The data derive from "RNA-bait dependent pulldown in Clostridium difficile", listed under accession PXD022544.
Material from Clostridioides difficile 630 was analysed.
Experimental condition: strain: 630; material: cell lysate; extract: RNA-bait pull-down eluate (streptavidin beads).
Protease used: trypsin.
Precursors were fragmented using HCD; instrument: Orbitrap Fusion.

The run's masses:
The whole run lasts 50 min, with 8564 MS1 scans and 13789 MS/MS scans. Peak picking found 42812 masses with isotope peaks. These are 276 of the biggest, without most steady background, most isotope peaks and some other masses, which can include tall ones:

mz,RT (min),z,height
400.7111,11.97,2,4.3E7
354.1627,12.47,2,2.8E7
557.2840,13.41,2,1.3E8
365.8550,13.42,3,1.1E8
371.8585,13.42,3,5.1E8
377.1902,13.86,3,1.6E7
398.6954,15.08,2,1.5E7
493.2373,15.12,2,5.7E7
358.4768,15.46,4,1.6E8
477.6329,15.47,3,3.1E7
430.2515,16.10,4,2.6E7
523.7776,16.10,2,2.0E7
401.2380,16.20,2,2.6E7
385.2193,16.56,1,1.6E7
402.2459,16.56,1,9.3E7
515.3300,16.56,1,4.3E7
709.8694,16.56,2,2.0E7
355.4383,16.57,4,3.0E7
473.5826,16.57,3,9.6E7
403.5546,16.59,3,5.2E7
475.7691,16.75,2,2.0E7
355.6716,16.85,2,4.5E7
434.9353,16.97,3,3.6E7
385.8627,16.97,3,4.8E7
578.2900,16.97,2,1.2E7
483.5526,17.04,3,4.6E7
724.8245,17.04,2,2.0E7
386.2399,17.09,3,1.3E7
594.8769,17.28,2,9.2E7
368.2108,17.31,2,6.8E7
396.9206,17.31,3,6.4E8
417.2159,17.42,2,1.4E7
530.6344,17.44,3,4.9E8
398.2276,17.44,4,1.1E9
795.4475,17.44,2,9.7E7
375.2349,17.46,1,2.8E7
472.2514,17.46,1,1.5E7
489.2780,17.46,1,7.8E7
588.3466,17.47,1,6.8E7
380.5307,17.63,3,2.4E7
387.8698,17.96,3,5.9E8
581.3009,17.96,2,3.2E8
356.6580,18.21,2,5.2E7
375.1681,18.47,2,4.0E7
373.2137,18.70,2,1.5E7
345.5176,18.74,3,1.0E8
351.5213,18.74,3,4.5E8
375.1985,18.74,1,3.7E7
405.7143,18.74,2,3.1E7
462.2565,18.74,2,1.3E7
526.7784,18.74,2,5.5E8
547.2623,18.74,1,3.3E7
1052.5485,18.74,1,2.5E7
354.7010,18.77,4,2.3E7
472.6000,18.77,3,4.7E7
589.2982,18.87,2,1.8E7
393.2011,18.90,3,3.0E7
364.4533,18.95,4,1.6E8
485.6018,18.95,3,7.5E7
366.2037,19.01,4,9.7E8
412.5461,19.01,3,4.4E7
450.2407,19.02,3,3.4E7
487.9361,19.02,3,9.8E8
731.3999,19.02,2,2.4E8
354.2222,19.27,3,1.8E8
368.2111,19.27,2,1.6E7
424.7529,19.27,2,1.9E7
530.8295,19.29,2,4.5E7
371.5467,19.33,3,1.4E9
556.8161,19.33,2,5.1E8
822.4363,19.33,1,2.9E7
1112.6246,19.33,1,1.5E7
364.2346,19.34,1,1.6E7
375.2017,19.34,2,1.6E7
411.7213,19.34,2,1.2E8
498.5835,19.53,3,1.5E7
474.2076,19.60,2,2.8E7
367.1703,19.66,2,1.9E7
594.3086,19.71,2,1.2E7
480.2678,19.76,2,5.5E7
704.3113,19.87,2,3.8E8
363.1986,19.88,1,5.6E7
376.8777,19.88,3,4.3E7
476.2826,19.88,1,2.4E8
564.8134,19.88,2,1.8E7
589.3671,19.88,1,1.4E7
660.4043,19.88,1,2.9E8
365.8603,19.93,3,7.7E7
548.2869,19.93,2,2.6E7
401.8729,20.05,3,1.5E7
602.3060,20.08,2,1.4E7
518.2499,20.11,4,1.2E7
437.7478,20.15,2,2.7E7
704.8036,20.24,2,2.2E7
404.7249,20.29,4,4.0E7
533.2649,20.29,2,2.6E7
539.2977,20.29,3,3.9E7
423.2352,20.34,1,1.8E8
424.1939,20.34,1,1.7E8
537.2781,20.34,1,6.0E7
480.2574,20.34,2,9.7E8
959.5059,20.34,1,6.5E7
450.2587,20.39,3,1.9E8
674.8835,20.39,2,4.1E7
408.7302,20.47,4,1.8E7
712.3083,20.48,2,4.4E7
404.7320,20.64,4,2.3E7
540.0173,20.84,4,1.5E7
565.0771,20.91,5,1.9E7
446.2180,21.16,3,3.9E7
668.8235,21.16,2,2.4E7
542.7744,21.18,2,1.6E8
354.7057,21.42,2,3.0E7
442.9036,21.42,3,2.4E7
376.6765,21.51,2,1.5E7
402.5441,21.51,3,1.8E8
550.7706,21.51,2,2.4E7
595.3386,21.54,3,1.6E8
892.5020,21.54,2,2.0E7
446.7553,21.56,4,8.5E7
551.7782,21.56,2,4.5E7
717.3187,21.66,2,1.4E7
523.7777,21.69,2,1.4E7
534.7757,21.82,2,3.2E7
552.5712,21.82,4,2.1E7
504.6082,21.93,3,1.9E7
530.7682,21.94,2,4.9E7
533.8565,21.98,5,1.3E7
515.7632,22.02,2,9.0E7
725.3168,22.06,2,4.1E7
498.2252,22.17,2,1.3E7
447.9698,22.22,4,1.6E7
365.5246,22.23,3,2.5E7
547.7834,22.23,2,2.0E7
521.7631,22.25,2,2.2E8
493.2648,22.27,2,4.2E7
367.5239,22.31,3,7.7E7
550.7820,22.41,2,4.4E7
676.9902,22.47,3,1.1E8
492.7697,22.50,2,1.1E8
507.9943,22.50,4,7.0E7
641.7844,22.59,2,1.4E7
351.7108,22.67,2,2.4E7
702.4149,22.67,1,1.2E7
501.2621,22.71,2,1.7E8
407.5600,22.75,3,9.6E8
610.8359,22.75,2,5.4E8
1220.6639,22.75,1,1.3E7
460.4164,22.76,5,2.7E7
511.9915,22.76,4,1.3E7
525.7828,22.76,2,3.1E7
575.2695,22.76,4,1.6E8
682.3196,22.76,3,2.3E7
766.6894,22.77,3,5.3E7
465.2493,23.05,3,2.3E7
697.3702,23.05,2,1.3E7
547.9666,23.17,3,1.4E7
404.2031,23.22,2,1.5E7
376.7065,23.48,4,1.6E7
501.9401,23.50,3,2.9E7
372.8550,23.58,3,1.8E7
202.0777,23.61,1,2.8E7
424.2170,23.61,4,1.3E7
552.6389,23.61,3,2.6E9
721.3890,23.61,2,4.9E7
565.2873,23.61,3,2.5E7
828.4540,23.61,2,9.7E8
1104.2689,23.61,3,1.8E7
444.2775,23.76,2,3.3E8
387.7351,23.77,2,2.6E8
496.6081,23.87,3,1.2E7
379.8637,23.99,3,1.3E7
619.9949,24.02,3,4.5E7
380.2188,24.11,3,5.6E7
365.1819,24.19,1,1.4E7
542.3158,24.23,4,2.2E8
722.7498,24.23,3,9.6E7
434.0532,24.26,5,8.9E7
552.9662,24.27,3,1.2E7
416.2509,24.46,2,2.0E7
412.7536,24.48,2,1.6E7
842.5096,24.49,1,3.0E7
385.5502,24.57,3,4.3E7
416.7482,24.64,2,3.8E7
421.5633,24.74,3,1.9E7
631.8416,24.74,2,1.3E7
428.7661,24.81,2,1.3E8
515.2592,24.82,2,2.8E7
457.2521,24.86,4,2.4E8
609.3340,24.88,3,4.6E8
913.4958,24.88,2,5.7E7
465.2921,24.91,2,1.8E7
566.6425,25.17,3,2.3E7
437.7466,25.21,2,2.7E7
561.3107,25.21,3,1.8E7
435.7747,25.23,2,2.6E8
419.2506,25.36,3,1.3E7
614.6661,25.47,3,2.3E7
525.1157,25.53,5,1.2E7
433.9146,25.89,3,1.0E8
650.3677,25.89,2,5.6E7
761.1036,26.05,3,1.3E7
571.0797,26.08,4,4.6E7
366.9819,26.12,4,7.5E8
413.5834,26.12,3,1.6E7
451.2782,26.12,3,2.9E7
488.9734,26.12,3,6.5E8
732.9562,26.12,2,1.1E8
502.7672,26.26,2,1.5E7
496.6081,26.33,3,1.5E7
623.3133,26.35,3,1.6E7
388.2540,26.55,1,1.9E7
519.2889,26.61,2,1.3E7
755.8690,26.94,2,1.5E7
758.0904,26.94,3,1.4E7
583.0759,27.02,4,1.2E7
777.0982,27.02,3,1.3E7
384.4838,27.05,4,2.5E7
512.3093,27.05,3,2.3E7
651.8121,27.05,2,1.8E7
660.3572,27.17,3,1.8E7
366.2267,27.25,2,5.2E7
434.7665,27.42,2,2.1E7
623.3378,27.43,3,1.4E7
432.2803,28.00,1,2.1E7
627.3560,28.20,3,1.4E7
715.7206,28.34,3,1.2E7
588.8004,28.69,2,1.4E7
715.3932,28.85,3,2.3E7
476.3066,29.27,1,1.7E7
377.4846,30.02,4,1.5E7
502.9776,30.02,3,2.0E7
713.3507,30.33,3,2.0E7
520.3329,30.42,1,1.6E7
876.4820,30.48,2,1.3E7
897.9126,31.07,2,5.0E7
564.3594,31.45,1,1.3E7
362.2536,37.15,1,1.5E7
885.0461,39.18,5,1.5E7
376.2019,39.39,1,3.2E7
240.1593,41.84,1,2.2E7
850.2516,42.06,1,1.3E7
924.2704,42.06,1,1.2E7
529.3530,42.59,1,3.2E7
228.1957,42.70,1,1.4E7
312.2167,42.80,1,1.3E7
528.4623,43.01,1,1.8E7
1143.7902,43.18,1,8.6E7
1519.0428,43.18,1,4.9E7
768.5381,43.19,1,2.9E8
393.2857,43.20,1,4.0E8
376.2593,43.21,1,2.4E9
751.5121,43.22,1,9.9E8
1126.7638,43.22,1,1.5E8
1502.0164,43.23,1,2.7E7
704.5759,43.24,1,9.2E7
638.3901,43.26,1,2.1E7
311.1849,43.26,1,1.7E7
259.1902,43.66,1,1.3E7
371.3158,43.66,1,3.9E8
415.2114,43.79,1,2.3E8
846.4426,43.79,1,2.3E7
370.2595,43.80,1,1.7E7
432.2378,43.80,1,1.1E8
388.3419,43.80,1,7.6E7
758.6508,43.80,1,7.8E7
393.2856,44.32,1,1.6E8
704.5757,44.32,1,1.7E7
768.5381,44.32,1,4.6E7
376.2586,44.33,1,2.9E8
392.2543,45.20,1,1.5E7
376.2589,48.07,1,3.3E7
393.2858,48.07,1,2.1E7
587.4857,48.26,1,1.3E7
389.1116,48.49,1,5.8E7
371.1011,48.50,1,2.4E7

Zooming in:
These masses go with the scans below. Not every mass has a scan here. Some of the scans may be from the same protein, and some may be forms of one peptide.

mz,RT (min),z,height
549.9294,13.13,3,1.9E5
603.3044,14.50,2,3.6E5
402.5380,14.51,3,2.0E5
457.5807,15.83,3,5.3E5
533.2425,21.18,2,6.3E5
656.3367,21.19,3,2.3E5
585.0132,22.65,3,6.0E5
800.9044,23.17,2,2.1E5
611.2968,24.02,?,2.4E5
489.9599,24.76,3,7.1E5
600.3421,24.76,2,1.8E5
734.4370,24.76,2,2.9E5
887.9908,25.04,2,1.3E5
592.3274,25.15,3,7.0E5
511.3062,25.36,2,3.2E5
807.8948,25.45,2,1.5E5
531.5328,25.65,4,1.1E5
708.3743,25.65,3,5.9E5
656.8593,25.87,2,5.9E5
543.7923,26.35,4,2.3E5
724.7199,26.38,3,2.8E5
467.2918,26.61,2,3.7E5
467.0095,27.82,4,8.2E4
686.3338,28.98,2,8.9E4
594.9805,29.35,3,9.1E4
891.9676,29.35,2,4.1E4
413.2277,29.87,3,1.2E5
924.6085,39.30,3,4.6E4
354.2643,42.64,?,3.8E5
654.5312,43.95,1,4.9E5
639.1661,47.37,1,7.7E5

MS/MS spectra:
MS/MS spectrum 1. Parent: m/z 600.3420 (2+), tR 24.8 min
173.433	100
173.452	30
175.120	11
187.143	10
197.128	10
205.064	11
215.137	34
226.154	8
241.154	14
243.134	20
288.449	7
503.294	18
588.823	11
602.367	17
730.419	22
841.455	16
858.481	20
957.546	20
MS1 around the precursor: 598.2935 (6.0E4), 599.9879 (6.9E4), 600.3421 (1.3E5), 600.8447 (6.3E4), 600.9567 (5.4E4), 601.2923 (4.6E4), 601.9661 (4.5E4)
Fragment annotation:
y1 175.120
y4 503.294
y5 602.367
y6 730.419
y7 858.481
y8 957.546
b2 243.134
y7-NH3 841.455
a2 215.137
Leading candidate: EIVQQVTLNR [near certain, 99%]

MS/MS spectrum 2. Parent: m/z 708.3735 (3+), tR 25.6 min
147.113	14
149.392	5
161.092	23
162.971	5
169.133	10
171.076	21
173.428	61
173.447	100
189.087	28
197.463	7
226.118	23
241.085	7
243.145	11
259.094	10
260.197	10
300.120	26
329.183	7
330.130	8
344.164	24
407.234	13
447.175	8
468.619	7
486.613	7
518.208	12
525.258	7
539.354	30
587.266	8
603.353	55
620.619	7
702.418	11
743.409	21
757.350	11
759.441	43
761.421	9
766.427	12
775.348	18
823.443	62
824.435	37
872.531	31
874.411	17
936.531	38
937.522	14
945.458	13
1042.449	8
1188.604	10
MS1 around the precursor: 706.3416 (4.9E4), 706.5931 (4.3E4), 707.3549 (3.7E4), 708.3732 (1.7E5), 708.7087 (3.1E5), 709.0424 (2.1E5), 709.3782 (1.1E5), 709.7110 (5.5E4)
Fragment annotation:
y1 147.113
y2 260.197
y3 407.234
y5 603.353
y6 766.427
y7 823.443
y8 936.531
b2 189.087
b4 447.175
b5 518.208
b7 775.348
b8 874.411
b9 945.458
y5-CH4SO 539.354
y6-CH4SO 702.418
y7-CH4SO 759.441
y8-CH4SO 872.531
b2-H2O 171.076
b3-H2O 300.120
b7-H2O 757.350
b10-NH3 1042.449
a2 161.092
internal EE-H2O 241.085
internal NK 243.145
internal EE 259.094
internal EAK 329.183
internal EEA 330.130
internal PVM(ox) 344.164
Leading candidate: STEEAKEVANKIGYPVM(ox)IK [near certain, 99%]

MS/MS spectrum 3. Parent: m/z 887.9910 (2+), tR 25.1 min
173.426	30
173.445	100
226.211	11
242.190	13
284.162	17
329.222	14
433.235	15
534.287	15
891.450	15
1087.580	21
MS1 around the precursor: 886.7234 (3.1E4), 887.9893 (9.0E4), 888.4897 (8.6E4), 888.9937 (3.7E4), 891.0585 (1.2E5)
Fragment annotation:
y4 433.235
y5 534.287
y9 891.450
b2 242.190
b3 329.222
internal SPV 284.162
Leading candidate: LKSPVVM(ox)LGNSVTSAQK [very likely, 90%]

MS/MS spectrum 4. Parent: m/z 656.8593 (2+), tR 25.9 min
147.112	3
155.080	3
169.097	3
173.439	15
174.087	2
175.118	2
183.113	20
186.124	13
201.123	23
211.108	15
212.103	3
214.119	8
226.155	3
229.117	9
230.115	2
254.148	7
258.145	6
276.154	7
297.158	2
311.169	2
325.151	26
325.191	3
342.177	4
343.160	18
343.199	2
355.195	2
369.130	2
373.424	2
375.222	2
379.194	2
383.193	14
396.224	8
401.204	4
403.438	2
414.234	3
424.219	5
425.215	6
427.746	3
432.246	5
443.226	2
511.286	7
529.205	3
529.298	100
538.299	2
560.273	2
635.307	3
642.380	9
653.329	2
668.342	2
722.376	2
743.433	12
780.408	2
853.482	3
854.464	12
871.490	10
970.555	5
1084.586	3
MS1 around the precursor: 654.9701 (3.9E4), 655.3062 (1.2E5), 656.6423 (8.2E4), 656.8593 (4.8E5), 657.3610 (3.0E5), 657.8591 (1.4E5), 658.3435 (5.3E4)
Fragment annotation:
y1 147.112
y2 276.154
y3 375.222
y4 432.246
y5 529.298
y6 642.380
y7 743.433
y8 871.490
y9 970.555
y10 1084.586
b2 229.117
b3 343.160
y2-H2O 258.145
y4-H2O 414.234
y5-H2O 511.286
y8-H2O 853.482
y8-NH3 854.464
b2-H2O 211.108
b3-H2O 325.151
b4-H2O 424.219
b6-H2O 653.329
a2 201.123
internal PG 155.080
internal VN-CO 186.124
internal QT-H2O 212.103
internal VN 214.119
internal QT 230.115
internal PGV 254.148
internal NVQ 342.177
internal QTI 343.199
internal PGVE 383.193
internal NVQT 443.226
Leading candidate: EVNVQTIPGVEK [near certain, 99%]

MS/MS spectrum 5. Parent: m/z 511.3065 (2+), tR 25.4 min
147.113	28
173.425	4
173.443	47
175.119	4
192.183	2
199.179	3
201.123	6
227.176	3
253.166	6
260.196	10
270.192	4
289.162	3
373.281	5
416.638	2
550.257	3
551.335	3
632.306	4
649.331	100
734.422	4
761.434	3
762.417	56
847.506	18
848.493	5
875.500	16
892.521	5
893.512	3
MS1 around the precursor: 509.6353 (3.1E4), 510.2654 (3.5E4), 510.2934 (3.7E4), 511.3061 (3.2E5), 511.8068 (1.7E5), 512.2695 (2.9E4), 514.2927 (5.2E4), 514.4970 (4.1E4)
Fragment annotation:
y1 147.113
y2 260.196
y3 373.281
b2 270.192
b5 649.331
b6 762.417
b7 875.500
b2-NH3 253.166
b5-NH3 632.306
a6 734.422
a7 847.506
internal LL-CO 199.179
internal LL 227.176
Leading candidate: IRTYDLLK [very likely, 95%]

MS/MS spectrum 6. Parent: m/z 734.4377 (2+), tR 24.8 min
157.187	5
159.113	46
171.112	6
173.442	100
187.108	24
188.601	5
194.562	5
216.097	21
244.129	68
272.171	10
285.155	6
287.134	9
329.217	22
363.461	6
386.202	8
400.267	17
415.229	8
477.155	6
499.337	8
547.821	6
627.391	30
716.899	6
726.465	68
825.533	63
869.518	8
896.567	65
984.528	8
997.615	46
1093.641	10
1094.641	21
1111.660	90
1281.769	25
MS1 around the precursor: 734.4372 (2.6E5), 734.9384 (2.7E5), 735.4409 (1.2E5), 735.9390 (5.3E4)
Fragment annotation:
y3 400.267
y4 499.337
y5 627.391
y6 726.465
y7 825.533
y8 896.567
y9 997.615
y10 1111.660
y12 1281.769
b2 187.108
b3 244.129
y10-H2O 1093.641
y10-NH3 1094.641
y10-NH3++ 547.821
a2 159.113
internal GI 171.112
internal NT 216.097
internal GIN 285.155
internal NTA 287.134
internal GINT 386.202
Leading candidate: SVGINTAVVQVRPK [near certain, 99%]

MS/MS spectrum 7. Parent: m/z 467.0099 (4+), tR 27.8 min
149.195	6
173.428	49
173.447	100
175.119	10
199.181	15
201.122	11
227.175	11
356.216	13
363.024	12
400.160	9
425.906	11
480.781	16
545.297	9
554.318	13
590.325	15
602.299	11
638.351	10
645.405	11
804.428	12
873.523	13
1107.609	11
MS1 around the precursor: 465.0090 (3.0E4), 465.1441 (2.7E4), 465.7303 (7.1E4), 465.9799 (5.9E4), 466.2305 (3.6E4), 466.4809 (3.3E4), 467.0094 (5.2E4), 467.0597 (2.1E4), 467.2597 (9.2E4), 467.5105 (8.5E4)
Fragment annotation:
y5 645.405
y7 873.523
y8++ 480.781
y9 1107.609
y9++ 554.318
y11++ 638.351
y11+++ 425.906
b2 227.175
b3 356.216
b5 590.325
y9-H2O++ 545.297
a2 199.181
internal SL 201.122
Leading candidate: IIEYAPAFSLDDKVRK [very likely, 90%]

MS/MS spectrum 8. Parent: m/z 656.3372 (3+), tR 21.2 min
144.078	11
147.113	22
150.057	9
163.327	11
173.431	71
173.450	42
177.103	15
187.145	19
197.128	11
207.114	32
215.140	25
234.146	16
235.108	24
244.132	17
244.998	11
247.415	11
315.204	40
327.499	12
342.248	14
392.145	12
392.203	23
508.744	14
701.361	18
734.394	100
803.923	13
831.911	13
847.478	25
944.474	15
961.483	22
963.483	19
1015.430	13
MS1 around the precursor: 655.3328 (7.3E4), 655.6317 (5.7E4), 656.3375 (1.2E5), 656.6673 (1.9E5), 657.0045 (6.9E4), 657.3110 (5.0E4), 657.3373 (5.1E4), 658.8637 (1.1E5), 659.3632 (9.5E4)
Fragment annotation:
y1 147.113
y3 315.204
y7 734.394
y8 847.478
b2 215.140
b13++ 701.361
b2-H2O 197.128
a2 187.145
Leading candidate: ITM(ox)ADESIDKLPANHPAK [very likely, 90%]

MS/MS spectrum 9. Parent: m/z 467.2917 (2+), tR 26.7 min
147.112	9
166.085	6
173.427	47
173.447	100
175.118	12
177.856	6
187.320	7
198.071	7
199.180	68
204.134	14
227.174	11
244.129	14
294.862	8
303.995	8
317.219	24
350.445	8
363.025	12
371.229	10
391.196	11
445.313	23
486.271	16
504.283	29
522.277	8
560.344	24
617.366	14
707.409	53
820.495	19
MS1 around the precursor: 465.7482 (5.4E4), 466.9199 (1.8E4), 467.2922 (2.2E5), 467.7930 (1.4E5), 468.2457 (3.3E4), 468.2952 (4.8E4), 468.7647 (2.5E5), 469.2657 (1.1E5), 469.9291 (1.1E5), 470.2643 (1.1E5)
Fragment annotation:
y1 147.112
y2 204.134
y3 317.219
y4 445.313
y5 560.344
y6 707.409
y7 820.495
b2 227.174
b5 617.366
a2 199.180
internal DK 244.129
internal FDK 391.196
internal LFDK 504.283
Leading candidate: ILFDKLGK [near certain, 99%]

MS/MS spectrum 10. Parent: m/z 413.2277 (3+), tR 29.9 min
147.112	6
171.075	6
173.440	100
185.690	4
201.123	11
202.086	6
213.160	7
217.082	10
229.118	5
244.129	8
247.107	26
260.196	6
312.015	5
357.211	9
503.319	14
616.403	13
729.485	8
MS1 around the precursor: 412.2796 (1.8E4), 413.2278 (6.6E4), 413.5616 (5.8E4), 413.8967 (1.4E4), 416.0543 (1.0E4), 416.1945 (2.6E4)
Fragment annotation:
y1 147.112
y2 260.196
y4 503.319
y5 616.403
y6 729.485
Leading candidate: EYTDLLDKLK [very likely, 95%]

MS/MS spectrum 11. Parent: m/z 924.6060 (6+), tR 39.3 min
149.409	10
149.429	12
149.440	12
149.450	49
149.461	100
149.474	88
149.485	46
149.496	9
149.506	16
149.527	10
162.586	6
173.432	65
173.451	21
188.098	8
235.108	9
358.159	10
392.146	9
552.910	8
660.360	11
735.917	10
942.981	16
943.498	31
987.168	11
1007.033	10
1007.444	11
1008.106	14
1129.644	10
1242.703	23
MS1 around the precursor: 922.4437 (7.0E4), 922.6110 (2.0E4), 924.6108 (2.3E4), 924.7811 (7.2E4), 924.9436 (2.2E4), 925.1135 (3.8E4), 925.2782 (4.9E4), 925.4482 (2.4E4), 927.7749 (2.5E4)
Fragment annotation: no assignments
Leading candidate: unidentified

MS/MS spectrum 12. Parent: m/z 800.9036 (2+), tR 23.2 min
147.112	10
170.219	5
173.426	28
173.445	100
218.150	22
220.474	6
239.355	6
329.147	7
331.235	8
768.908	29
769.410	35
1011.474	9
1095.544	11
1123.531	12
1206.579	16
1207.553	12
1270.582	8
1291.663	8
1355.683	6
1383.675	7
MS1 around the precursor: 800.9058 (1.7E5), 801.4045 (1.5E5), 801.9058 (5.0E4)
Fragment annotation:
y1 147.112
y2 218.150
y3 331.235
b11 1123.531
b12 1270.582
b13 1383.675
b12-CH4SO 1206.579
a11 1095.544
precursor-CH4SO++ 768.908
precursor-CH4SO++ M+1 769.410
Leading candidate: VGGSDRYSTSLM(ox)IAK [very likely, 85%] / something else [long shot, 15%]

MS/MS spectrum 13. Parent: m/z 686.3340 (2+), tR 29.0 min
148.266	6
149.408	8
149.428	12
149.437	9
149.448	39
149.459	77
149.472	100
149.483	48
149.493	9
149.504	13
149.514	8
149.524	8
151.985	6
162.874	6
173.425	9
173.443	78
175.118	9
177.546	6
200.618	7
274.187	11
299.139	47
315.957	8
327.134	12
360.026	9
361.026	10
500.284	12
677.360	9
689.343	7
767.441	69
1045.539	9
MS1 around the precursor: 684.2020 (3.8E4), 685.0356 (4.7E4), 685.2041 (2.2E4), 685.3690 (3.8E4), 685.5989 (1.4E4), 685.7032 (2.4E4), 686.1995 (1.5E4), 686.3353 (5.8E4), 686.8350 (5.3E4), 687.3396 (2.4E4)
Fragment annotation:
y1 175.118
y2 274.187
y4 500.284
y7 767.441
y9 1045.539
b2 327.134
a2 299.139
Leading candidate: YYYDPGLPEVR [near certain, 99%]

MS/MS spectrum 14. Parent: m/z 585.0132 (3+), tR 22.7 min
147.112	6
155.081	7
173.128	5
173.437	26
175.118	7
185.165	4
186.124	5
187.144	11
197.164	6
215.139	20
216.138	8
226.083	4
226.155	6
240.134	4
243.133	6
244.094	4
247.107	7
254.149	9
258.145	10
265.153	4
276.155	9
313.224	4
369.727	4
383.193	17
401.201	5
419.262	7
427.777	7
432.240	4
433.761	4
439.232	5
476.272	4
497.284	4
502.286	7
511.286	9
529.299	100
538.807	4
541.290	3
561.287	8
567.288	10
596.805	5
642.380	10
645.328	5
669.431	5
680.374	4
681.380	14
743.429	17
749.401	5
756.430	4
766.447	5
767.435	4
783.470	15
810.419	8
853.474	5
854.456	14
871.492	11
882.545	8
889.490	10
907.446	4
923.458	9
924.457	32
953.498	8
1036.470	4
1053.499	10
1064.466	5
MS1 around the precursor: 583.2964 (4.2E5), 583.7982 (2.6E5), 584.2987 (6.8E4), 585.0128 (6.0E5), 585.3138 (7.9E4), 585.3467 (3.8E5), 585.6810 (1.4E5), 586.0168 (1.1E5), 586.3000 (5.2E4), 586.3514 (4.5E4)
Against scan 4, this peptide measures about 440.31 Da heavier. Recurring here: that scan's y1, y2, y4, y5, y6, y7 and y8. Shifted by that mass: that scan's b2 to 669.431 (b6 here), b3 to 783.470 (b7 here).
Fragment annotation:
y1 147.112
y2 276.155
y4 432.240
y5 529.299
y5++ 265.153
y6 642.380
y7 743.429
y8 871.492
y14++ 756.430
b3 313.224
b6 669.431
b7 783.470
b8 882.545
y2-H2O 258.145
y5-H2O 511.286
y8-H2O 853.474
y8-NH3 854.456
b7-NH3 766.447
b9-NH3++ 497.284
internal PG 155.081
internal TI-CO 187.144
internal TI 215.139
internal PGV 254.149
internal PGVE 383.193
Leading candidate: KIAKEVNVQTIPGVEK [near certain, 99%]

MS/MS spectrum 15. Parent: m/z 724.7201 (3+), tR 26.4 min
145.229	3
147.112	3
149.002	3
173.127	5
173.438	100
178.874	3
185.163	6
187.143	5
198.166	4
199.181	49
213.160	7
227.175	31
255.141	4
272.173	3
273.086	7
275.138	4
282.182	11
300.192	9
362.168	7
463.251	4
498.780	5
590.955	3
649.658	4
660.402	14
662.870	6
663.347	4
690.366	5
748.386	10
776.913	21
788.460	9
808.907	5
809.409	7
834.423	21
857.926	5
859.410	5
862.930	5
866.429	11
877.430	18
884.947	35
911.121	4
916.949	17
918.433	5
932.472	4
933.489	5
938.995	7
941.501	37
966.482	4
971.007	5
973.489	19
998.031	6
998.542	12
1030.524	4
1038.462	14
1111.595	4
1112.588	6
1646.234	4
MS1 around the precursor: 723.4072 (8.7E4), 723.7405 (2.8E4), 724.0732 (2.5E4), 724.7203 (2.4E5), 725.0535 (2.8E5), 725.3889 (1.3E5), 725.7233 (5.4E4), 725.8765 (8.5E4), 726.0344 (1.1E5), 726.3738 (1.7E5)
Fragment annotation:
y6 660.402
y7 788.460
y9++ 498.780
y10 1111.595
y14++ 808.907
y15++ 866.429
y16++ 916.949
y17++ 973.489
b2 227.175
y14-CH4SO++ 776.913
y15-CH4SO++ 834.423
y16-CH4SO++ 884.947
b10-CH4SO 1112.588
a2 199.181
y14++ M+1 809.409
Leading candidate: LLLTDTTM(ox)RDAHQSLLATR [very likely, 90%]

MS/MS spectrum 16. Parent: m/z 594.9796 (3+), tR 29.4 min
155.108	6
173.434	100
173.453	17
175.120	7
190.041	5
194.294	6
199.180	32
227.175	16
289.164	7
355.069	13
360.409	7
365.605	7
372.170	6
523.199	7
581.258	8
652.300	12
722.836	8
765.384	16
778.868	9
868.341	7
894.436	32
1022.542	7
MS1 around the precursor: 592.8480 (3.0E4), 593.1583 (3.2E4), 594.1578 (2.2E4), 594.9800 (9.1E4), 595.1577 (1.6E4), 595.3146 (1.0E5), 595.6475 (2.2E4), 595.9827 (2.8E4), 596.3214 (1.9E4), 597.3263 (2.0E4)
Fragment annotation:
y1 175.120
y2 289.164
y4 581.258
y5 652.300
y6 765.384
y7 894.436
y8 1022.542
y12++ 778.868
b2 227.175
a2 199.180
Leading candidate: ILLEEYKELAYENR [near certain, 99%]

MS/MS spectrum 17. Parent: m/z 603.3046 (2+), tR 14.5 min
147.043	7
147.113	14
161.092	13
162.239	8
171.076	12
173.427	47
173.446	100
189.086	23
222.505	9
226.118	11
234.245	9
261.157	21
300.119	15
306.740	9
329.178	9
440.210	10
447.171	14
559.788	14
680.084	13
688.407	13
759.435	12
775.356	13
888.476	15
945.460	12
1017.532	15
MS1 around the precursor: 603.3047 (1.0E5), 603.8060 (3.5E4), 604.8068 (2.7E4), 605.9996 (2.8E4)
Relative to scan 2, this peptide measures about 917.50 Da lighter. The peaks in common include scan 2's b2, b4, b7, b9 and y1.
Fragment annotation:
y1 147.113
y2 261.157
y6 688.407
y7 759.435
y8 888.476
y9 1017.532
y10++ 559.788
b2 189.086
b4 447.171
b7 775.356
b9 945.460
b2-H2O 171.076
b3-H2O 300.119
a2 161.092
Leading candidate: STEEAKEVANK [near certain, 99%]

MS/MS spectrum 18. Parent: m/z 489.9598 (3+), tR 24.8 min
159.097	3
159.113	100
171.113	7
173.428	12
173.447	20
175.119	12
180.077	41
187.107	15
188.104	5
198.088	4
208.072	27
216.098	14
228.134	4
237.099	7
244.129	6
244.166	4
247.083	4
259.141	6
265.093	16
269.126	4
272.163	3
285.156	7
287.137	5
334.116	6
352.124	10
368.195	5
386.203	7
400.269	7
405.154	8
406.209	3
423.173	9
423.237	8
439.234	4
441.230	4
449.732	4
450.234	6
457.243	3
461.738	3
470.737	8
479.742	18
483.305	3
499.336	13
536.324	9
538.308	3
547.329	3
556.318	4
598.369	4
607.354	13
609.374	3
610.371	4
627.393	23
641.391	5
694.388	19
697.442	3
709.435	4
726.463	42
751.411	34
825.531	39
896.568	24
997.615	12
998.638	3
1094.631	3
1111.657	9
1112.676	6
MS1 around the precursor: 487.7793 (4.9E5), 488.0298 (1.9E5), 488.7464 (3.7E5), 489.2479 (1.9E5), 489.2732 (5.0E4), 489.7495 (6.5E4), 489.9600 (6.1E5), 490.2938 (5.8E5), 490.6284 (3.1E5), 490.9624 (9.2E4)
The same neutral mass as scan 6, at another charge and at about the same time. Recurring here: that scan's y3, y4, y5, y6, y7, y8, y9 and y10.
Fragment annotation:
y2 244.166
y3 400.269
y4 499.336
y5 627.393
y6 726.463
y7 825.531
y8 896.568
y9 997.615
y10 1111.657
y12++ 641.391
b2 187.107
b3 244.129
y5-NH3 610.371
y6-NH3 709.435
y10-NH3 1094.631
y10-H2O++ 547.329
a2 159.113
internal GI 171.113
internal NT-CO 188.104
internal NT-H2O 198.088
internal NT 216.098
internal IN 228.134
internal NTA-H2O 269.126
internal TAV 272.163
internal GIN 285.156
internal NTA 287.137
internal GINT 386.203
internal VQVR 483.305
Leading candidate: SVGINTAVVQVRPK [near certain, 99%]

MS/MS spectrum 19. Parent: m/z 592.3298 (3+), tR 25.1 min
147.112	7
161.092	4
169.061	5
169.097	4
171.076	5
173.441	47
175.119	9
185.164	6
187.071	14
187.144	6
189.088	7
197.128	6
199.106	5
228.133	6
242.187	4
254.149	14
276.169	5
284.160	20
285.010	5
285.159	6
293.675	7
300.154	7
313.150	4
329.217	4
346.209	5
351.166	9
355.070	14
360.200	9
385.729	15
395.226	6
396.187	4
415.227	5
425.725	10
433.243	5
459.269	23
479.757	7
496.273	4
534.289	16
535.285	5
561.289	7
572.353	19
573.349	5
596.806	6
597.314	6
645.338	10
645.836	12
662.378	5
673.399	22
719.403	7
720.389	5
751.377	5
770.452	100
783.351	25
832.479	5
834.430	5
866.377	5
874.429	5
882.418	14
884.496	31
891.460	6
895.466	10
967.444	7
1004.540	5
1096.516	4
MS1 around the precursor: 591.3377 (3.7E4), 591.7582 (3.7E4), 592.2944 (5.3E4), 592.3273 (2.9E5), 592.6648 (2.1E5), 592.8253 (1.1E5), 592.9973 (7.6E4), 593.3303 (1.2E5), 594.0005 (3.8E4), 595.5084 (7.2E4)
The same neutral mass as scan 3, at another charge and at about the same time. Recurring here: that scan's b2, b3, y4, y5 and y9.
Fragment annotation:
y1 147.112
y3 346.209
y4 433.243
y5 534.289
y7 720.389
y8 834.430
y9 891.460
y10 1004.540
b2 242.187
b3 329.217
y4-H2O 415.227
y9-NH3 874.429
Leading candidate: LKSPVVM(ox)LGNSVTSAQK [very likely, 90%]

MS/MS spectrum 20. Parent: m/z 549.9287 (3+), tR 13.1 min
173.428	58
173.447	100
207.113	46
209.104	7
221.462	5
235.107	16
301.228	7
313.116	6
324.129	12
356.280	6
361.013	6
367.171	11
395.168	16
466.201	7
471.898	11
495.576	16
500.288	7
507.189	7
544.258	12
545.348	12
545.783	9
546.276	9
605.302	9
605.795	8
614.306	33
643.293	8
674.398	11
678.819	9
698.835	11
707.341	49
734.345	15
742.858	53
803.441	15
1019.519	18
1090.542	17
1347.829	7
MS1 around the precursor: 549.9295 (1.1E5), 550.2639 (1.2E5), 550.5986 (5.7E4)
Fragment annotation:
y4 545.348
y5 674.398
y6 803.441
y8 1019.519
y9 1090.542
y9++ 545.783
y10++ 614.306
y11++ 678.819
y12++ 707.341
y12+++ 471.898
y13++ 742.858
y13+++ 495.576
b2 235.107
y10-H2O++ 605.302
y10-NH3++ 605.795
y12-NH3++ 698.835
y13-NH3++ 734.345
a2 207.113
precursor-NH3+++ 544.258
internal HA 209.104
internal GEH 324.129
internal AGEH 395.168
Leading candidate: YAGEHATDEENRKK [near certain, 99%]

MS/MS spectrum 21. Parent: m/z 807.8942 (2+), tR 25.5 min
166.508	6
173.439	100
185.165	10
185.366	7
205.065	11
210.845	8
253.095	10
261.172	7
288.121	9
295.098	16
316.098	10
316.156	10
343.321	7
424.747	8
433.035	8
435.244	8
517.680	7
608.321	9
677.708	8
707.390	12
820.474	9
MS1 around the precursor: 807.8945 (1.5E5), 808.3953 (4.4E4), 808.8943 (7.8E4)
Fragment annotation: no assignments
Leading candidate: unknown

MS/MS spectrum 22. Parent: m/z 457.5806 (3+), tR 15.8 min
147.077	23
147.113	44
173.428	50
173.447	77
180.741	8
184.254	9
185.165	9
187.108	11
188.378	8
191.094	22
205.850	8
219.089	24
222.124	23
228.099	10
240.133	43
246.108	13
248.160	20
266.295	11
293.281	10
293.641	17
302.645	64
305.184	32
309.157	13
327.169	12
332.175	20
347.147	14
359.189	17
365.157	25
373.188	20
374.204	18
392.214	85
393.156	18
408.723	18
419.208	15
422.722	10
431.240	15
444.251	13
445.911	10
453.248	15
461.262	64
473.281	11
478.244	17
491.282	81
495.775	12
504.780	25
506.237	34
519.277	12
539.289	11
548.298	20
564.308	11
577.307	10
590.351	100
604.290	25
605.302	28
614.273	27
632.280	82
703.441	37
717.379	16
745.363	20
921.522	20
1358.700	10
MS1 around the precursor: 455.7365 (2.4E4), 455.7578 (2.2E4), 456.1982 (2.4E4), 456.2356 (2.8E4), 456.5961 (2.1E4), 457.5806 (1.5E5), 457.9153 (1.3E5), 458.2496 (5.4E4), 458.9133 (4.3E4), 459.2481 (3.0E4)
Fragment annotation: no assignments
Leading candidate: not identified

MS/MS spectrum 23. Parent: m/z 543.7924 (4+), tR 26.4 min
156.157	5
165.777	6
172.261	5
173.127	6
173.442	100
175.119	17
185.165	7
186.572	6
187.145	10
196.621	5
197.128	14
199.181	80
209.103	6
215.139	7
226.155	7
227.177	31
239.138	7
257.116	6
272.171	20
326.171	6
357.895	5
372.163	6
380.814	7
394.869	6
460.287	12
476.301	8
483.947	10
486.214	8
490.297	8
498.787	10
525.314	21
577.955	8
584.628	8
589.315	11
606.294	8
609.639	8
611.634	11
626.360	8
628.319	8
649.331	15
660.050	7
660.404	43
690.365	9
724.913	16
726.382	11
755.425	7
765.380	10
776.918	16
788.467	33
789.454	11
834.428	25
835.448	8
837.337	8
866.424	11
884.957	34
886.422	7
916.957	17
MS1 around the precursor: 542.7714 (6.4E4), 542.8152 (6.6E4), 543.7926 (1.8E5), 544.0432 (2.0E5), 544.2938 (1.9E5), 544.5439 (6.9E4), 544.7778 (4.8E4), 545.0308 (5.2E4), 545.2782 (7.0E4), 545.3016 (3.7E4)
Same neutral mass as scan 15, in a different charge state and at about the same time. The peaks in common include that scan's b2, y6, y7, y9++, y15++ and y16++.
Fragment annotation:
y1 175.119
y4 460.287
y6 660.404
y7 788.467
y9++ 498.787
y15++ 866.424
y15+++ 577.955
y16++ 916.957
y16+++ 611.634
y17+++ 649.331
b2 227.177
y15-CH4SO++ 834.428
y16-CH4SO++ 884.957
a2 199.181
Leading candidate: LLLTDTTM(ox)RDAHQSLLATR [very likely, 90%]

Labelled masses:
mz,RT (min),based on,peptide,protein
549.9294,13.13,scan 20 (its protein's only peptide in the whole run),YAGEHATDEENRKK,rph (rests on one peptide)
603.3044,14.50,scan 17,STEEAKEVANK,pycA
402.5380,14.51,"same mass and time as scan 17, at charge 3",STEEAKEVANK,pycA
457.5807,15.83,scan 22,not assigned,-
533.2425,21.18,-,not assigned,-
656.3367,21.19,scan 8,ITM(ox)ADESIDKLPANHPAK,cwp19
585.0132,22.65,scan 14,KIAKEVNVQTIPGVEK,pycA
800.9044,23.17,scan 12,VGGSDRYSTSLM(ox)IAK,cwp19
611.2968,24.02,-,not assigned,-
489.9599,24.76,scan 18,SVGINTAVVQVRPK,cwp19
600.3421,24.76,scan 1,EIVQQVTLNR,cwp19
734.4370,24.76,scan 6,SVGINTAVVQVRPK,cwp19
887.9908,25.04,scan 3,LKSPVVM(ox)LGNSVTSAQK,cwp19
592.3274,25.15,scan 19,LKSPVVM(ox)LGNSVTSAQK,cwp19
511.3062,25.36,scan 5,IRTYDLLK,pycA
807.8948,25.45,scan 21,not assigned,-
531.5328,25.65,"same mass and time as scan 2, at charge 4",STEEAKEVANKIGYPVM(ox)IK,pycA
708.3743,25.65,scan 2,STEEAKEVANKIGYPVM(ox)IK,pycA
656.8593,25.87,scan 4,EVNVQTIPGVEK,pycA
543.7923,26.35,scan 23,LLLTDTTM(ox)RDAHQSLLATR,pycA
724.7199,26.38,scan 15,LLLTDTTM(ox)RDAHQSLLATR,pycA
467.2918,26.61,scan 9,ILFDKLGK,pycA
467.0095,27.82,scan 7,IIEYAPAFSLDDKVRK,pycA
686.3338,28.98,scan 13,YYYDPGLPEVR,cwp19
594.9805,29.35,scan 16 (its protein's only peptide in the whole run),ILLEEYKELAYENR,hydA (rests on one peptide)
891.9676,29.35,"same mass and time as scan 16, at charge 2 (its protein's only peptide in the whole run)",ILLEEYKELAYENR,hydA (rests on one peptide)
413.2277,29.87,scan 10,EYTDLLDKLK,cwp19
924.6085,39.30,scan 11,not assigned,-
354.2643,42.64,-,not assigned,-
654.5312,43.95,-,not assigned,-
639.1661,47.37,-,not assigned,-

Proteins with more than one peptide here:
- Scans 1, 3, 6, 8, 10, 12, 13, 18 and 19: 7 peptides of Cell surface protein cwp19 (cwp19, Q183K2). These scans cover residues 58-81, 133-150, 163-173, 347-356, 506-520 and 656-672 of its 703 residues.
- Scans 2, 4, 5, 7, 9, 14, 15, 17 and 23: 8 peptides of Pyruvate carboxylase (pycA, Q18CA4). These scans cover residues 125-140, 144-162, 242-257, 511-518 and 531-557 of its 1143 residues.